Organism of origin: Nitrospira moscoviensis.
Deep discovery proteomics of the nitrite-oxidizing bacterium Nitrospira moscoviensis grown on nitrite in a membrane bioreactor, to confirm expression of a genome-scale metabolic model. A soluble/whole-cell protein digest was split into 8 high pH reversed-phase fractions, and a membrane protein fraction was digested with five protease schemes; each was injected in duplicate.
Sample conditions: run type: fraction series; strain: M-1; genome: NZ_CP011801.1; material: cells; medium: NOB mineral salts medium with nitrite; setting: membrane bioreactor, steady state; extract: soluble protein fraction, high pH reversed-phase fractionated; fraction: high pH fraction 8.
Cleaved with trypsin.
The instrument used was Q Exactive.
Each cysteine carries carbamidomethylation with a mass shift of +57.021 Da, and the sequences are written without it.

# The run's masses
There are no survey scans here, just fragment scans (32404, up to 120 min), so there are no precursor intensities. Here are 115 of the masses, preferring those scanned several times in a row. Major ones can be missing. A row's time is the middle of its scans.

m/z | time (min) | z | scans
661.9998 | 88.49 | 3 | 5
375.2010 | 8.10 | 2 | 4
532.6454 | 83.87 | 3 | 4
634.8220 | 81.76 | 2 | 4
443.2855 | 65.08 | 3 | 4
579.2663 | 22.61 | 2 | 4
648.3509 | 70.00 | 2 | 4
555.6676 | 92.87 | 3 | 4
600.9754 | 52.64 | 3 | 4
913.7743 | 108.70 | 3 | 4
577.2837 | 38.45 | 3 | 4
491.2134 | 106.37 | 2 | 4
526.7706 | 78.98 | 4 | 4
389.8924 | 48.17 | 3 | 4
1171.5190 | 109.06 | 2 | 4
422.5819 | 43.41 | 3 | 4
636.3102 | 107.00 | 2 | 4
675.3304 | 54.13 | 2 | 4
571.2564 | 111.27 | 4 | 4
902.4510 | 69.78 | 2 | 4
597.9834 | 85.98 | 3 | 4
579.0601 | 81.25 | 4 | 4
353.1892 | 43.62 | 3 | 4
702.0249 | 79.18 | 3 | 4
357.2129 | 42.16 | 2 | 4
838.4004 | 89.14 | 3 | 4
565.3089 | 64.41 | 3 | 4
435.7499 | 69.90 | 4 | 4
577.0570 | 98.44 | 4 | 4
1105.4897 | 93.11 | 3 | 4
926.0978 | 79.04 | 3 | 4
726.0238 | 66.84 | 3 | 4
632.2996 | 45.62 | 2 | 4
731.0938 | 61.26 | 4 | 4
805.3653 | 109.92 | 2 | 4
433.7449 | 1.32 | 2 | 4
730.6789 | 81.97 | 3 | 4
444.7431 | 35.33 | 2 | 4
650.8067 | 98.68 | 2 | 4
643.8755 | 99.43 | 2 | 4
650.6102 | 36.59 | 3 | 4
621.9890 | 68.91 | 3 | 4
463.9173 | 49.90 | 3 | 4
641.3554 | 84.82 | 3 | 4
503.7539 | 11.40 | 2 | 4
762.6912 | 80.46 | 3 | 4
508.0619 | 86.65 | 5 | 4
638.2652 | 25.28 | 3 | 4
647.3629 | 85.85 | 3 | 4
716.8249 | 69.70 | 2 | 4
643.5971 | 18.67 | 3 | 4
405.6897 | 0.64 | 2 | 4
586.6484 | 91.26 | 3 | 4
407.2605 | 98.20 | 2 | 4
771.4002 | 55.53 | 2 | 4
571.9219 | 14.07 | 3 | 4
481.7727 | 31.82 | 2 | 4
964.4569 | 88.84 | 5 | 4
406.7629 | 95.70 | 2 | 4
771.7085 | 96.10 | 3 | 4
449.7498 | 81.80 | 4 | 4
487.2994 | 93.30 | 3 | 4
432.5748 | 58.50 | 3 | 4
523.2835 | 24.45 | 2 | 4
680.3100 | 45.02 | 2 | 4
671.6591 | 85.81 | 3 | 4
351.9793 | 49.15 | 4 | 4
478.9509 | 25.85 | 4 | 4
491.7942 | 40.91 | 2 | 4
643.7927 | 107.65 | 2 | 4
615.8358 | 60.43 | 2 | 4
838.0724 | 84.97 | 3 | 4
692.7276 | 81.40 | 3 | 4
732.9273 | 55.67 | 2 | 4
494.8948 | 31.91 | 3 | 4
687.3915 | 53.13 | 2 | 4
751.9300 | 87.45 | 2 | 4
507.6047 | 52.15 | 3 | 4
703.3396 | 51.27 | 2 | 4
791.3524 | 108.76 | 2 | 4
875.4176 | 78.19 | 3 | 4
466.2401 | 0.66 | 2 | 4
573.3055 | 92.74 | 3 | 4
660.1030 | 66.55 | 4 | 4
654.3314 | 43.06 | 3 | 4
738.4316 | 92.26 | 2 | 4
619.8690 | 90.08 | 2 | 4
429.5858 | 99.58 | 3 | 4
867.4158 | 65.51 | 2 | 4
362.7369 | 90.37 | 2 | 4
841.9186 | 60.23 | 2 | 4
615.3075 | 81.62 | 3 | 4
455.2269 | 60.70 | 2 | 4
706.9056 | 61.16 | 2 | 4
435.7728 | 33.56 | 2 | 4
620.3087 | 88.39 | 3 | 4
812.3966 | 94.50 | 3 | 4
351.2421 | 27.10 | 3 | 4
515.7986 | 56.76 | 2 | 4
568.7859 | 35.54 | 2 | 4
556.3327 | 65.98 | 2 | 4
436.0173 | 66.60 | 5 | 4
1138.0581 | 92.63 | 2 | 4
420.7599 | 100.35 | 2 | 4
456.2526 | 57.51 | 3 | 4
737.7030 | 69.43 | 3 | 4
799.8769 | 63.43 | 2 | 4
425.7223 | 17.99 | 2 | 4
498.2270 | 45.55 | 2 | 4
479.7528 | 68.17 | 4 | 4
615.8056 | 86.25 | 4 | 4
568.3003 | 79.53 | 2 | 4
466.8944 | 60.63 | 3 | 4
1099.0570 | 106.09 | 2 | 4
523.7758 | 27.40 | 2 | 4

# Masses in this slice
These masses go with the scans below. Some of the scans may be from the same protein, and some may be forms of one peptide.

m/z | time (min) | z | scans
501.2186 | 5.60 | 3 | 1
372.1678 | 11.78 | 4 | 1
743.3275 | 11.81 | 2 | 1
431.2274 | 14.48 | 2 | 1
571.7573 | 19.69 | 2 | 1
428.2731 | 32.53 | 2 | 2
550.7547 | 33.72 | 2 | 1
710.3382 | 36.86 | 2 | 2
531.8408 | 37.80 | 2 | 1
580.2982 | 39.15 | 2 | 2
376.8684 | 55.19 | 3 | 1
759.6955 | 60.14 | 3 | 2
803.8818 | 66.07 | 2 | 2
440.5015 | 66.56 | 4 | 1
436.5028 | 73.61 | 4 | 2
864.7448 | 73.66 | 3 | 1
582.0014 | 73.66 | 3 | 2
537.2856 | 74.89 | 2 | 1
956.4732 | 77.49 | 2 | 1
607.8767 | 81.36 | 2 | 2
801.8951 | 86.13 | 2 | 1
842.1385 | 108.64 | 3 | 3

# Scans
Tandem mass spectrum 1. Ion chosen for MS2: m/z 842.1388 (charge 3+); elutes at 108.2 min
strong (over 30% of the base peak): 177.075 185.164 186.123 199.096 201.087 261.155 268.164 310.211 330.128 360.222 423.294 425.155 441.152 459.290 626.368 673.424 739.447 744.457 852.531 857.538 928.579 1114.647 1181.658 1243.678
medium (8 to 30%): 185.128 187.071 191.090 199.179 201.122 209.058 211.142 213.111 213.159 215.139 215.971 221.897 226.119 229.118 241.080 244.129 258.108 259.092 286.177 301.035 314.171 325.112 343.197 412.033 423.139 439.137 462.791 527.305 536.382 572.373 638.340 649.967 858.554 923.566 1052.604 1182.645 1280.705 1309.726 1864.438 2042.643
Candidate sequences: not identified
A peptide near this m/z would explain some peaks: MGKPLVIIAEEVEGEALATLVVNK (3+, m/z 841.81): y_2 261.155, y_3 360.222, y_4 459.290, y_5 572.373, b_6 626.368, y_6 673.424, y_7 744.457, y_9 928.579, y_11 1114.647, b_11 1181.658

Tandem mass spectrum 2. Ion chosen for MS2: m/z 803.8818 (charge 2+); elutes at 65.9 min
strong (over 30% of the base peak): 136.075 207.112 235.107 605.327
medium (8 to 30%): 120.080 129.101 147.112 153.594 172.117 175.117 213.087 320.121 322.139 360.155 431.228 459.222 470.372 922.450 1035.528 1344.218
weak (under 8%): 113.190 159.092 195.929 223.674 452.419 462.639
Candidate sequences:
1. YASSYLDTTPDFVK: high, 90%
Source protein: Acetolactate synthase (ilvI, A0A0K2G8J7)
Fragment assignments:
- imm. F, 120.080
- y_1-H2O, 129.101
- imm. Y, 136.075
- y_1, 147.112
- a_2, 207.112
- int. PD, 213.087
- b_2, 235.107
- b_3, 322.139
- int. PDF, 360.155
- int. PDFV, 459.222
- y_5, 605.327
- y_8, 922.450
- y_9, 1035.528

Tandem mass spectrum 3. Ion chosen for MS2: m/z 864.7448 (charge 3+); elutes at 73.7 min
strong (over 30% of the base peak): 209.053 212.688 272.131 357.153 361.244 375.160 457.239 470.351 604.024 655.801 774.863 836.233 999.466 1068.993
Candidate sequences:
1. DRDPIVSTDVGQHQMWAAQYFK: low, 60%
2. something else: low, 40%
Source protein: Acetolactate synthase (ilvI, A0A0K2G8J7), if the peptide is right
Fragment assignments:
- b_2, 272.131
- y_3, 457.239
- b_14++, 774.863
- b_9, 999.466

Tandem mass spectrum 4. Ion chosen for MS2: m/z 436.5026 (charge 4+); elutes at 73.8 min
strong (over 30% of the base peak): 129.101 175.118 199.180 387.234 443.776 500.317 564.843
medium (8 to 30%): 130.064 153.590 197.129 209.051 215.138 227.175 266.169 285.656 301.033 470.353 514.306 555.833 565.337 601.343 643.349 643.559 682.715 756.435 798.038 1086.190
Candidate sequences:
1. MKLNGAEILLESLRR: high, 90%
Source protein: Acetolactate synthase (ilvI, A0A0K2G8J7)
Fragment assignments:
- y_1, 175.118
- int. IL-CO, 199.180
- int. IL, 227.175
- y_4++, 266.169
- y_6++, 387.234
- y_7++, 443.776
- y_8++, 500.317
- y_4-NH3, 514.306
- y_9-H2O++, 555.833
- y_9++, 564.843
- y_5-NH3, 643.349
- y_6-NH3, 756.435

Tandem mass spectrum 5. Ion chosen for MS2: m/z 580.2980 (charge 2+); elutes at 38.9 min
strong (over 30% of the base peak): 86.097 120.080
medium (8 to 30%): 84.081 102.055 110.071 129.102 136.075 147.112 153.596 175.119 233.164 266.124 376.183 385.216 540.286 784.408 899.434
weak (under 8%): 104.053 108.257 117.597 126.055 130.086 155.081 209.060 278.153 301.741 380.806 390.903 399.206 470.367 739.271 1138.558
Candidate sequences:
1. IFDMLHQQK: very high, 99%
Source protein: Acetolactate synthase (ilvI, A0A0K2G8J7)
Fragment assignments:
- imm. K-NH3, 84.081
- imm. L/I, 86.097
- imm. M, 104.053
- imm. H, 110.071
- imm. F, 120.080
- y_1-H2O, 129.102
- y_1-NH3, 130.086
- y_1, 147.112
- a_2, 233.164
- int. HQ, 266.124
- b_3, 376.183
- y_3-H2O, 385.216
- y_4, 540.286
- y_6, 784.408
- y_7, 899.434

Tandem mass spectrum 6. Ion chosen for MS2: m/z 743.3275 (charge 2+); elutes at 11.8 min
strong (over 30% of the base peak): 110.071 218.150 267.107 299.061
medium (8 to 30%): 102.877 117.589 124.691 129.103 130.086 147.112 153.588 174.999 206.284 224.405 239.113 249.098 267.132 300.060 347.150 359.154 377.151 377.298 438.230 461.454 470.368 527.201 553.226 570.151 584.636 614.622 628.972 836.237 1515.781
Candidate sequences:
1. HEQGAGHMAEGYAK: high, 90%
Source protein: Acetolactate synthase (ilvI, A0A0K2G8J7)
Fragment assignments:
- imm. H, 110.071
- y_1-H2O, 129.103
- y_1-NH3, 130.086
- y_1, 147.112
- y_2, 218.150
- a_2, 239.113
- b_2-H2O, 249.098
- b_2, 267.107
- b_7++, 359.154
- b_3-H2O, 377.151
- y_4, 438.230
- b_11++, 553.226

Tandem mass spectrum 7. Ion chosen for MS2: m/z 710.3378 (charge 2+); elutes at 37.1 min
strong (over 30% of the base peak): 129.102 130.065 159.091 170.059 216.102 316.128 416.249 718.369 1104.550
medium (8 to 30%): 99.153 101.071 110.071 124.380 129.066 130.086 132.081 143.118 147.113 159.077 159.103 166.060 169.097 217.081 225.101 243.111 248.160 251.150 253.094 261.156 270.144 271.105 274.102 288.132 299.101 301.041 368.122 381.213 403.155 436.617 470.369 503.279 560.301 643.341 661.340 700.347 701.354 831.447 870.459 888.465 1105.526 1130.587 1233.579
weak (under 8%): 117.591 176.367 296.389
Candidate sequences:
1. WESEGIGTGSPATK: very high, 99%
Source protein: Outer membrane protein beta-barrel domain-containing protein (NITMOv2_4554, A0A0K2GJ06)
Fragment assignments:
- y_1-H2O, 129.102
- y_1-NH3, 130.086
- y_1, 147.113
- int. GT, 159.077
- imm. W, 159.091
- int. PA, 169.097
- int. ES, 217.081
- y_2, 248.160
- int. PAT, 270.144
- int. SEG, 274.102
- a_2, 288.132
- b_2, 316.128
- b_3, 403.155
- y_4, 416.249
- y_5, 503.279
- y_6, 560.301
- y_7-H2O, 643.341
- y_7, 661.340
- y_8-H2O, 700.347
- y_8-NH3, 701.354
- y_8, 718.369
- y_9, 831.447
- y_10-H2O, 870.459
- y_10, 888.465
- y_12, 1104.550
- y_13, 1233.579

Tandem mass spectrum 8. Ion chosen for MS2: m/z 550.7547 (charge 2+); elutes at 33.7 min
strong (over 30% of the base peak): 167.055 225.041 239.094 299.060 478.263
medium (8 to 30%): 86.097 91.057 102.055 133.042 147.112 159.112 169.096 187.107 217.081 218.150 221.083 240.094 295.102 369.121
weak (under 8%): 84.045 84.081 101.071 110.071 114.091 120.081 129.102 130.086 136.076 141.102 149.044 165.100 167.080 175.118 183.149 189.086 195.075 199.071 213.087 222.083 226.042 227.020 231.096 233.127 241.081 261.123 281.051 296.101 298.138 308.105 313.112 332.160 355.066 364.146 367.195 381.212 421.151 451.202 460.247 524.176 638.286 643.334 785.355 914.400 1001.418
Candidate sequences:
1. VSEFCPYAK: very high, 99%
Source protein: Acetolactate synthase (ilvI, A0A0K2G8J7)
Fragment assignments:
- imm. E-H2O, 84.045
- imm. K-NH3, 84.081
- imm. E, 102.055
- imm. F, 120.081
- y_1-H2O, 129.102
- y_1-NH3, 130.086
- imm. C(cam), 133.042
- imm. Y, 136.076
- y_1, 147.112
- a_2, 159.112
- b_2-H2O, 169.096
- b_2, 187.107
- y_2, 218.150
- b_3-H2O, 298.138
- int. PYA, 332.160
- int. SEF, 364.146
- y_3, 381.212
- int. CPY, 421.151
- y_4, 478.263
- int. SEFC, 524.176
- y_5, 638.286
- y_6, 785.355
- y_7, 914.400
- y_8, 1001.418

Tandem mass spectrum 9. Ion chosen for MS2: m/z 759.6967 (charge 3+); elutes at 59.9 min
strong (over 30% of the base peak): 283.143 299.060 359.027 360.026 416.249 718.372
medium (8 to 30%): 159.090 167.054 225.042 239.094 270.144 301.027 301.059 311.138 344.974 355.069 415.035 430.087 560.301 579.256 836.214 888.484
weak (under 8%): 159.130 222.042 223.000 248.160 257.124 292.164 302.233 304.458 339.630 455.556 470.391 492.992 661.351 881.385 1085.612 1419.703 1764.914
Relative to scan 7, the neutral mass is about 857.41 Da heavier. Shared peaks include that scan's y_2, y_4, y_6, y_7, y_8 and y_10.
Candidate sequences:
1. YFAANYKWESEGIGTGSPATK: high, 90%
Source protein: Outer membrane protein beta-barrel domain-containing protein (NITMOv2_4554, A0A0K2GJ06)
Fragment assignments:
- imm. W, 159.090
- y_2, 248.160
- int. AAN, 257.124
- int. PAT, 270.144
- a_2, 283.143
- b_2, 311.138
- y_4, 416.249
- y_6, 560.301
- y_7, 661.351
- y_8, 718.372
- y_10, 888.484

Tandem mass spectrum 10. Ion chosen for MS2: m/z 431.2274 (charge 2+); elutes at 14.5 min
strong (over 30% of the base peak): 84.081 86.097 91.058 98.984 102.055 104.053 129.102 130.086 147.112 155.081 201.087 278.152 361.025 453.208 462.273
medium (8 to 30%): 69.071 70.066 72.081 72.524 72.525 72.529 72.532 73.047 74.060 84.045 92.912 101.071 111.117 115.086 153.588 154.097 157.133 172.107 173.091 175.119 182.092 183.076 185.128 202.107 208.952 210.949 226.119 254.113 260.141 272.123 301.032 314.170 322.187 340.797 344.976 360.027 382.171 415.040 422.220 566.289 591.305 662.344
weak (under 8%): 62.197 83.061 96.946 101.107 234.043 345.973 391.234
Candidate sequences:
1. QAAEAIMK: very high, 99%
Source protein: Acetolactate synthase (ilvI, A0A0K2G8J7)
Fragment assignments:
- imm. E-H2O, 84.045
- imm. K-NH3, 84.081
- imm. L/I, 86.097
- a_1, 101.071
- imm. K, 101.107
- imm. E, 102.055
- imm. M, 104.053
- y_1-H2O, 129.102
- y_1-NH3, 130.086
- y_1, 147.112
- a_2, 172.107
- b_2-H2O, 182.092
- b_2-NH3, 183.076
- b_3-NH3, 254.113
- y_2-H2O, 260.141
- int. AAE, 272.123
- y_2, 278.152
- int. EAI, 314.170
- b_4-H2O, 382.171
- y_3, 391.234
- parent-H2O++, 422.220
- b_5-H2O, 453.208
- y_4, 462.273
- b_6-H2O, 566.289
- y_5, 591.305
- y_6, 662.344

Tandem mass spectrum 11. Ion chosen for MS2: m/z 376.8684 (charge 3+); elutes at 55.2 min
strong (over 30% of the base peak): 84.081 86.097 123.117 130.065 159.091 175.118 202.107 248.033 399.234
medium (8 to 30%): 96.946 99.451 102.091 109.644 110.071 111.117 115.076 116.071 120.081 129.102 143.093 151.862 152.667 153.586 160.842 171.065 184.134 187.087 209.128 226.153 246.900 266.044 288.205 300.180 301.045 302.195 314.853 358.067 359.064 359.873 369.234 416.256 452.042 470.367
Candidate sequences:
1. KPWWDQIR: high, 95%
Source protein: Acetolactate synthase (ilvI, A0A0K2G8J7)
Fragment assignments:
- imm. K-NH3, 84.081
- imm. L/I, 86.097
- imm. W, 159.091
- y_1, 175.118
- b_2-NH3, 209.128
- b_2, 226.153
- y_2, 288.205
- y_3-NH3, 399.234
- y_3, 416.256

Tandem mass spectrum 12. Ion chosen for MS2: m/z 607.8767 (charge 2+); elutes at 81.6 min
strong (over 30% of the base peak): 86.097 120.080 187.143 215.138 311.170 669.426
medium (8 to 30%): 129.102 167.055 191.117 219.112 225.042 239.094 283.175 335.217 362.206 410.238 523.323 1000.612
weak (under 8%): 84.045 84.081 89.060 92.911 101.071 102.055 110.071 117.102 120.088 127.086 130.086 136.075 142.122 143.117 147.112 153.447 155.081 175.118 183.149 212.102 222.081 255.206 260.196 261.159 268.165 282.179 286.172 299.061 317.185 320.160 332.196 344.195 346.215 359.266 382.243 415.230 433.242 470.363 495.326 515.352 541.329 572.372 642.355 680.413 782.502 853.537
Candidate sequences:
1. TLFALPGGVVLK: very high, 99%
Source protein: Acetolactate synthase (ilvI, A0A0K2G8J7)
Fragment assignments:
- imm. K-NH3, 84.081
- imm. L/I, 86.097
- imm. F, 120.080
- int. PG-CO, 127.086
- y_1-H2O, 129.102
- y_1-NH3, 130.086
- y_1, 147.112
- int. PG, 155.081
- a_2, 187.143
- int. FA-CO, 191.117
- int. PGG, 212.102
- b_2, 215.138
- int. FA, 219.112
- y_2, 260.196
- int. LF, 261.159
- int. LPG, 268.165
- int. ALP, 282.179
- int. PGGV, 311.170
- int. LFA, 332.196
- y_7++, 335.217
- b_3-H2O, 344.195
- y_3, 359.266
- b_3, 362.206
- int. PGGVV, 410.238
- b_4-H2O, 415.230
- b_4, 433.242
- y_5, 515.352
- int. PGGVVL, 523.323
- y_6, 572.372
- y_7, 669.426
- y_8, 782.502
- y_10, 1000.612

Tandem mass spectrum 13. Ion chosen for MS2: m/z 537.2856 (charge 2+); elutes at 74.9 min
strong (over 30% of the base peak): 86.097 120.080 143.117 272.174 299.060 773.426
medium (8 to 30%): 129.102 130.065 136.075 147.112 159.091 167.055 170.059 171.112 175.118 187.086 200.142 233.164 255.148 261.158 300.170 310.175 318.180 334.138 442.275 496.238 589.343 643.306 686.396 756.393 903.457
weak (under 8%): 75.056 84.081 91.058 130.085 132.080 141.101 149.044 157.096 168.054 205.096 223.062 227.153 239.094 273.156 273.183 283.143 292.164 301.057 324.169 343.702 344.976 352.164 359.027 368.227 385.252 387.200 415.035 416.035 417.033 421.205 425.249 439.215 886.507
Candidate sequences:
1. GIFLFGEYK: very high, 99%
Source protein: Outer membrane protein beta-barrel domain-containing protein (NITMOv2_4554, A0A0K2GJ06)
Fragment assignments:
- imm. K-NH3, 84.081
- imm. L/I, 86.097
- imm. F, 120.080
- y_1-H2O, 129.102
- y_1-NH3, 130.085
- imm. Y, 136.075
- a_2, 143.117
- y_1, 147.112
- b_2, 171.112
- int. FG, 205.096
- int. IF-CO, 233.164
- int. IF, 261.158
- y_2-H2O, 292.164
- b_3-H2O, 300.170
- y_2, 310.175
- b_3, 318.180
- int. FGE, 334.138
- y_3-H2O, 421.205
- y_3, 439.215
- y_4, 496.238
- y_5, 643.306
- y_6, 756.393
- y_7, 903.457
Apparently also in the isolation window: WISPFGPLR (2+, m/z 536.80): y_1 175.118, y_3 385.252, b_3 387.200, y_4 442.275, y_5 589.343, y_6 686.396, y_7 773.426, y_8 886.507

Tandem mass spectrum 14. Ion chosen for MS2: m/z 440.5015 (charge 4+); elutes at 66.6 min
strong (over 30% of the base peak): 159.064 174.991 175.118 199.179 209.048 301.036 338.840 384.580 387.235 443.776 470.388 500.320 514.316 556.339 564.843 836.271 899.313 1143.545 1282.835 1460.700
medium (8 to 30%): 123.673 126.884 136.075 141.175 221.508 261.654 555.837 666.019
Relative to scan 4, this peptide measures about 16.00 Da heavier. Recurring here: that scan's y_1, y_6++, y_7++, y_8++ and y_9++.
Candidate sequences:
1. M[+15.9949]KLNGAEILLESLRR: high, 90%
Source protein: Acetolactate synthase (ilvI, A0A0K2G8J7)
Fragment assignments:
- y_1, 175.118
- y_6++, 387.235
- y_7++, 443.776
- y_8++, 500.320
- y_4-NH3, 514.316
- y_9-H2O++, 555.837
- y_9++, 564.843

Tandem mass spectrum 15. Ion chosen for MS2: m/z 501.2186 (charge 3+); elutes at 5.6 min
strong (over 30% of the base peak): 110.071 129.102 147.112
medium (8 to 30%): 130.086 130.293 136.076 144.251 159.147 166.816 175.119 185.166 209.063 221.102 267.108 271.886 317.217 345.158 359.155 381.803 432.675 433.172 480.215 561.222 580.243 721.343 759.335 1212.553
Relative to scan 6, this peptide measures about 15.99 Da heavier. Shared peaks include that scan's b_2, b_7++ and y_1. Moved by the same mass, divided by the ion's charge: that scan's b_11++ to 561.222.
Candidate sequences:
1. HEQGAGHM[+15.9949]AEGYAK: high, 90%
Source protein: Acetolactate synthase (ilvI, A0A0K2G8J7)
Fragment assignments:
- imm. H, 110.071
- y_1-H2O, 129.102
- y_1-NH3, 130.086
- imm. Y, 136.076
- y_1, 147.112
- b_2, 267.108
- b_7++, 359.155
- b_8++, 432.675
- b_11++, 561.222
- b_6, 580.243

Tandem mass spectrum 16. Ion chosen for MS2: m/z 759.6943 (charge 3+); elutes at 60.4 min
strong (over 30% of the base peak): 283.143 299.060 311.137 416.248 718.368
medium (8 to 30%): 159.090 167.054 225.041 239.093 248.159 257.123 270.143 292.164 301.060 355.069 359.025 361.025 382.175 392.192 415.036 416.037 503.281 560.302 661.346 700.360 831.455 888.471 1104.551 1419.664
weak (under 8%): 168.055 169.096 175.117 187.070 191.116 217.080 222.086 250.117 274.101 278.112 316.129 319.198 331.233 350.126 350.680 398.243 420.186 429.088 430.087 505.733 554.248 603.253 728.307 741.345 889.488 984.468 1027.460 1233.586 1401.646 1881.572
Same precursor as scan 9 and at about the same time. Shared peaks include scan 9's b_2, y_2, y_4, y_6, y_7, y_8 and y_10.
Candidate sequences:
1. YFAANYKWESEGIGTGSPATK: very high, 99%
Source protein: Outer membrane protein beta-barrel domain-containing protein (NITMOv2_4554, A0A0K2GJ06)
Fragment assignments:
- imm. W, 159.090
- int. PA, 169.096
- int. EG, 187.070
- int. ES, 217.080
- y_2, 248.159
- int. NY-CO, 250.117
- int. AAN, 257.123
- int. PAT, 270.143
- int. SEG, 274.101
- int. NY, 278.112
- a_2, 283.143
- int. YK, 292.164
- b_2, 311.137
- int. WE, 316.129
- y_3, 319.198
- y_8-H2O++, 350.680
- b_3, 382.175
- y_4-H2O, 398.243
- y_4, 416.248
- int. AANY, 420.186
- y_5, 503.281
- y_6, 560.302
- y_7, 661.346
- y_8-H2O, 700.360
- y_8, 718.368
- y_9, 831.455
- y_10, 888.471
- b_8-NH3, 1027.460
- y_12, 1104.551
- y_13, 1233.586
- y_14-H2O, 1401.646
- y_14, 1419.664

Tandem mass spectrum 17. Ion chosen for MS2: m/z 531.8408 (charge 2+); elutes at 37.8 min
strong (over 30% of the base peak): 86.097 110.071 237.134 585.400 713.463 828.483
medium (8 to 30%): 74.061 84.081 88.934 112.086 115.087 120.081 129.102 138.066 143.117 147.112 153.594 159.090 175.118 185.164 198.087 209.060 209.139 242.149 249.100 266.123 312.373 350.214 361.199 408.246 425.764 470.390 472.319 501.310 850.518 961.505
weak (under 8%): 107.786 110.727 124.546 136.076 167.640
Candidate sequences:
1. LVHQLLLAR: very high, 99%
Source protein: L-lysine 2,3-aminomutase (kamA, A0A0K2GHN2)
Fragment assignments:
- imm. L/I, 86.097
- imm. H, 110.071
- imm. R-NH3, 112.086
- y_1, 175.118
- a_2, 185.164
- int. VH-CO, 209.139
- int. VH, 237.134
- int. QL, 242.149
- int. HQ, 266.123
- b_3, 350.214
- y_7++, 425.764
- y_4, 472.319
- y_5, 585.400
- y_6, 713.463
- y_7, 850.518

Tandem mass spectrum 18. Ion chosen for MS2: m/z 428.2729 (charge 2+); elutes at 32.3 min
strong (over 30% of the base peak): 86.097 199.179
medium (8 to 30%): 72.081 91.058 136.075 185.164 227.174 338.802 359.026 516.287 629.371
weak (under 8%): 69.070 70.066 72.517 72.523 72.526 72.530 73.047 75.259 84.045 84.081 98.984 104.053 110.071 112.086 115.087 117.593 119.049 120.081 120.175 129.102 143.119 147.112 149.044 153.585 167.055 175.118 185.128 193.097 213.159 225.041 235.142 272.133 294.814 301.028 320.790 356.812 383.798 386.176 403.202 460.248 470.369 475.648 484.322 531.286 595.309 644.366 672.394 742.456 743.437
Candidate sequences:
1. IIILNNR: very high, 99%
Source protein: Acetolactate synthase (ilvI, A0A0K2G8J7)
Fragment assignments:
- imm. L/I, 86.097
- imm. R-NH3, 112.086
- y_1, 175.118
- a_2, 199.179
- b_2, 227.174
- y_2-NH3, 272.133
- y_3-NH3, 386.176
- y_3, 403.202
- y_4, 516.287
- y_5, 629.371
- y_6, 742.456

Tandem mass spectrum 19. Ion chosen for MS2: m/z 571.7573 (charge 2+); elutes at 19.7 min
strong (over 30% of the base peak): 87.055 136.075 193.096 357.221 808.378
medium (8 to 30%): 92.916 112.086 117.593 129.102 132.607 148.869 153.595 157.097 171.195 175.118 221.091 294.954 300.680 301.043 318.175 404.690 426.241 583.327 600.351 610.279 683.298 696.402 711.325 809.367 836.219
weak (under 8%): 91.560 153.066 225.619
Candidate sequences:
1. GYNPTYEGNK: very high, 99%
Source protein: Acetolactate synthase (ilvI, A0A0K2G8J7)
Fragment assignments:
- imm. N, 87.055
- y_1-H2O, 129.102
- imm. Y, 136.075
- a_2, 193.096
- b_2, 221.091
- y_3, 318.175
- y_7++, 404.690
- y_5, 610.279
- y_6, 711.325
- y_7, 808.378

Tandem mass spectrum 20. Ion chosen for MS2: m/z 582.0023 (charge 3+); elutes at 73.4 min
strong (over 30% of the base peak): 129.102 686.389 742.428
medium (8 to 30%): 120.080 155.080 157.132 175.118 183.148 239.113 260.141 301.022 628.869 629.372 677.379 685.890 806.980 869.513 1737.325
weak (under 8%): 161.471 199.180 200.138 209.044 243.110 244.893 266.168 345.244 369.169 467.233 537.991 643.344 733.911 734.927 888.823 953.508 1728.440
Candidate sequences:
1. MKLNGAEILLESLRR isolated at M+1: high, 90%
Source protein: Acetolactate synthase (ilvI, A0A0K2G8J7)
Fragment assignments:
- y_1, 175.118
- int. NGA, 243.110
- b_2, 260.141
- y_4++, 266.168
- y_11++, 628.869
- y_11++ isotope, 629.372
- y_5-NH3, 643.344
- y_12-NH3++, 677.379
- y_12++, 685.890
- y_12++ isotope, 686.389
- y_13-NH3++, 733.911
- y_13++, 742.428
- y_7-NH3, 869.513
- b_9-NH3, 953.508

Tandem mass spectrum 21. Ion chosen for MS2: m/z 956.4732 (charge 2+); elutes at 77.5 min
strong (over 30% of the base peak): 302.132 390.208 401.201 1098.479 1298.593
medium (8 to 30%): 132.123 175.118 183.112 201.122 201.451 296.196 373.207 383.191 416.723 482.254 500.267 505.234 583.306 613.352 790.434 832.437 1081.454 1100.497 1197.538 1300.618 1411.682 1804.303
Candidate sequences: unassigned
A peptide near this m/z would explain some peaks: VTEAVITVPAYFDDSQR (2+, m/z 955.98): y_1 175.118, b_2 201.122, y_3 390.208, b_4 401.201, y_4 505.234, b_6 613.352, y_9 1098.479, y_11 1298.593, y_12 1411.682

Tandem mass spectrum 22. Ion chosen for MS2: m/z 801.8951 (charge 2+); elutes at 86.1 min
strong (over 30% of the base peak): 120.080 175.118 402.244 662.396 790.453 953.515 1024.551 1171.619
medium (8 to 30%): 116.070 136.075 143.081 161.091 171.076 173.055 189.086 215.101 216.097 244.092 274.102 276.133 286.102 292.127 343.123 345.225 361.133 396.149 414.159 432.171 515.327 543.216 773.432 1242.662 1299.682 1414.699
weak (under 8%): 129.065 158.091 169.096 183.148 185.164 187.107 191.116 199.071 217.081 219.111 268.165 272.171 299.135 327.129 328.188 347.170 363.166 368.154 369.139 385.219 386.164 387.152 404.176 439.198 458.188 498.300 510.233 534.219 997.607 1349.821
Candidate sequences:
1. STDGAFAYQFLGGIR: very high, 99%
Source protein: Outer membrane protein beta-barrel domain-containing protein (NITMOv2_4554, A0A0K2GJ06)
Fragment assignments:
- imm. F, 120.080
- int. GA, 129.065
- imm. Y, 136.075
- y_1-NH3, 158.091
- a_2, 161.091
- b_2-H2O, 171.076
- int. DG, 173.055
- y_1, 175.118
- b_2, 189.086
- int. AF-CO, 191.116
- int. TD-H2O, 199.071
- int. TD, 217.081
- int. AF, 219.111
- int. DGA, 244.092
- int. TDG, 274.102
- int. QF, 276.133
- b_3-H2O, 286.102
- int. YQ, 292.127
- b_4-H2O, 343.123
- y_3, 345.225
- int. GAFA, 347.170
- b_4, 361.133
- int. AYQ, 363.166
- y_4-NH3, 385.219
- y_4, 402.244
- a_5, 404.176
- b_5-H2O, 414.159
- b_5, 432.171
- int. YQF, 439.198
- y_5-NH3, 498.300
- int. FAYQ, 510.233
- y_5, 515.327
- y_6, 662.396
- y_7-NH3, 773.432
- y_7, 790.453
- y_8, 953.515
- y_9, 1024.551
- y_10, 1171.619
- y_11, 1242.662
- y_12, 1299.682
- y_13, 1414.699

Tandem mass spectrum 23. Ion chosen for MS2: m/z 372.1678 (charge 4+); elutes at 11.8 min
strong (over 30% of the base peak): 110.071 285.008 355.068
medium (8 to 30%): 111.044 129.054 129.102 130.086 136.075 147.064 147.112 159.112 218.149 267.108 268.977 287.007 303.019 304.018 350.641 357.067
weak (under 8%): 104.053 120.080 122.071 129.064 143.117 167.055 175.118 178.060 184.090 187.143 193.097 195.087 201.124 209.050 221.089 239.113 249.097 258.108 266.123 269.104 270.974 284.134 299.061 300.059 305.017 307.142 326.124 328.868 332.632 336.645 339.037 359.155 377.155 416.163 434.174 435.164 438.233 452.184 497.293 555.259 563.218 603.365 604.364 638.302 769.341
Same neutral mass as scan 6, in a different charge state and at about the same time. Recurring here: that scan's b_2, b_7++, y_1, y_2 and y_4.
Candidate sequences:
1. HEQGAGHMAEGYAK: very high, 99%
Source protein: Acetolactate synthase (ilvI, A0A0K2G8J7)
Fragment assignments:
- imm. M, 104.053
- imm. H, 110.071
- y_1-H2O, 129.102
- y_1-NH3, 130.086
- imm. Y, 136.075
- y_1, 147.112
- y_2-NH3, 201.124
- y_2, 218.149
- a_2, 239.113
- b_2-H2O, 249.097
- int. AEG, 258.108
- int. AGH, 266.123
- b_2, 267.108
- int. GHM, 326.124
- b_7-NH3++, 350.641
- b_7++, 359.155
- b_3-H2O, 377.155
- b_8-NH3++, 416.163
- b_4-H2O, 434.174
- b_4-NH3, 435.164
- y_4, 438.233
- b_4, 452.184
- b_6-NH3, 563.218

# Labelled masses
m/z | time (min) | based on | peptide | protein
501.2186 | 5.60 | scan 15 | HEQGAGHM[+15.9949]AEGYAK | ilvI
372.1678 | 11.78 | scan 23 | HEQGAGHMAEGYAK | ilvI
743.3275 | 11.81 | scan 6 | HEQGAGHMAEGYAK | ilvI
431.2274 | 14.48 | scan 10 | QAAEAIMK | ilvI
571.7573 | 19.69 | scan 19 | GYNPTYEGNK | ilvI
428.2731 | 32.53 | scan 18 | IIILNNR | ilvI
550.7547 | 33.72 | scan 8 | VSEFCPYAK | ilvI
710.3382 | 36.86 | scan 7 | WESEGIGTGSPATK | Outer membrane protein beta-barrel domain-containing protein (A0A0K2GJ06)
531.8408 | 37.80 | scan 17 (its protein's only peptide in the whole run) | LVHQLLLAR | kamA (rests on one peptide)
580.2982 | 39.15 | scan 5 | IFDMLHQQK | ilvI
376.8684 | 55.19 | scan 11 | KPWWDQIR | ilvI
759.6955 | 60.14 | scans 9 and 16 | YFAANYKWESEGIGTGSPATK | Outer membrane protein beta-barrel domain-containing protein (A0A0K2GJ06)
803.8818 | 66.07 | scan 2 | YASSYLDTTPDFVK | ilvI
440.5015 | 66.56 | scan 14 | M[+15.9949]KLNGAEILLESLRR | ilvI
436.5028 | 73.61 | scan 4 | MKLNGAEILLESLRR | ilvI
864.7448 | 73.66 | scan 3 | DRDPIVSTDVGQHQMWAAQYFK (uncertain) | ilvI, if the peptide is right
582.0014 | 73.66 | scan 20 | MKLNGAEILLESLRR isolated at M+1 | ilvI
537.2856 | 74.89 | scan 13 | GIFLFGEYK | Outer membrane protein beta-barrel domain-containing protein (A0A0K2GJ06)
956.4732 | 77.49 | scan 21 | unlabelled | -
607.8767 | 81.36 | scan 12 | TLFALPGGVVLK | ilvI
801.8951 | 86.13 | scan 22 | STDGAFAYQFLGGIR | Outer membrane protein beta-barrel domain-containing protein (A0A0K2GJ06)
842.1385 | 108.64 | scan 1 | unlabelled | -

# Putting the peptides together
- Scans 2, 4, 5, 6, 8, 10, 11, 12, 14, 15, 18, 19, 20 and 23: 10 peptides of Acetolactate synthase (ilvI, A0A0K2G8J7). These scans cover residues 1-15, 20-40, 49-62, 181-190, 195-202, 288-296, 345-352, 469-475 and 492-505 of its 591 residues. Scan 3 may belong here too.
- Scans 7, 9, 13, 16 and 22: 4 peptides of Outer membrane protein beta-barrel domain-containing protein (NITMOv2_4554, A0A0K2GJ06). These scans cover residues 168-182 and 188-217 of its 233 residues.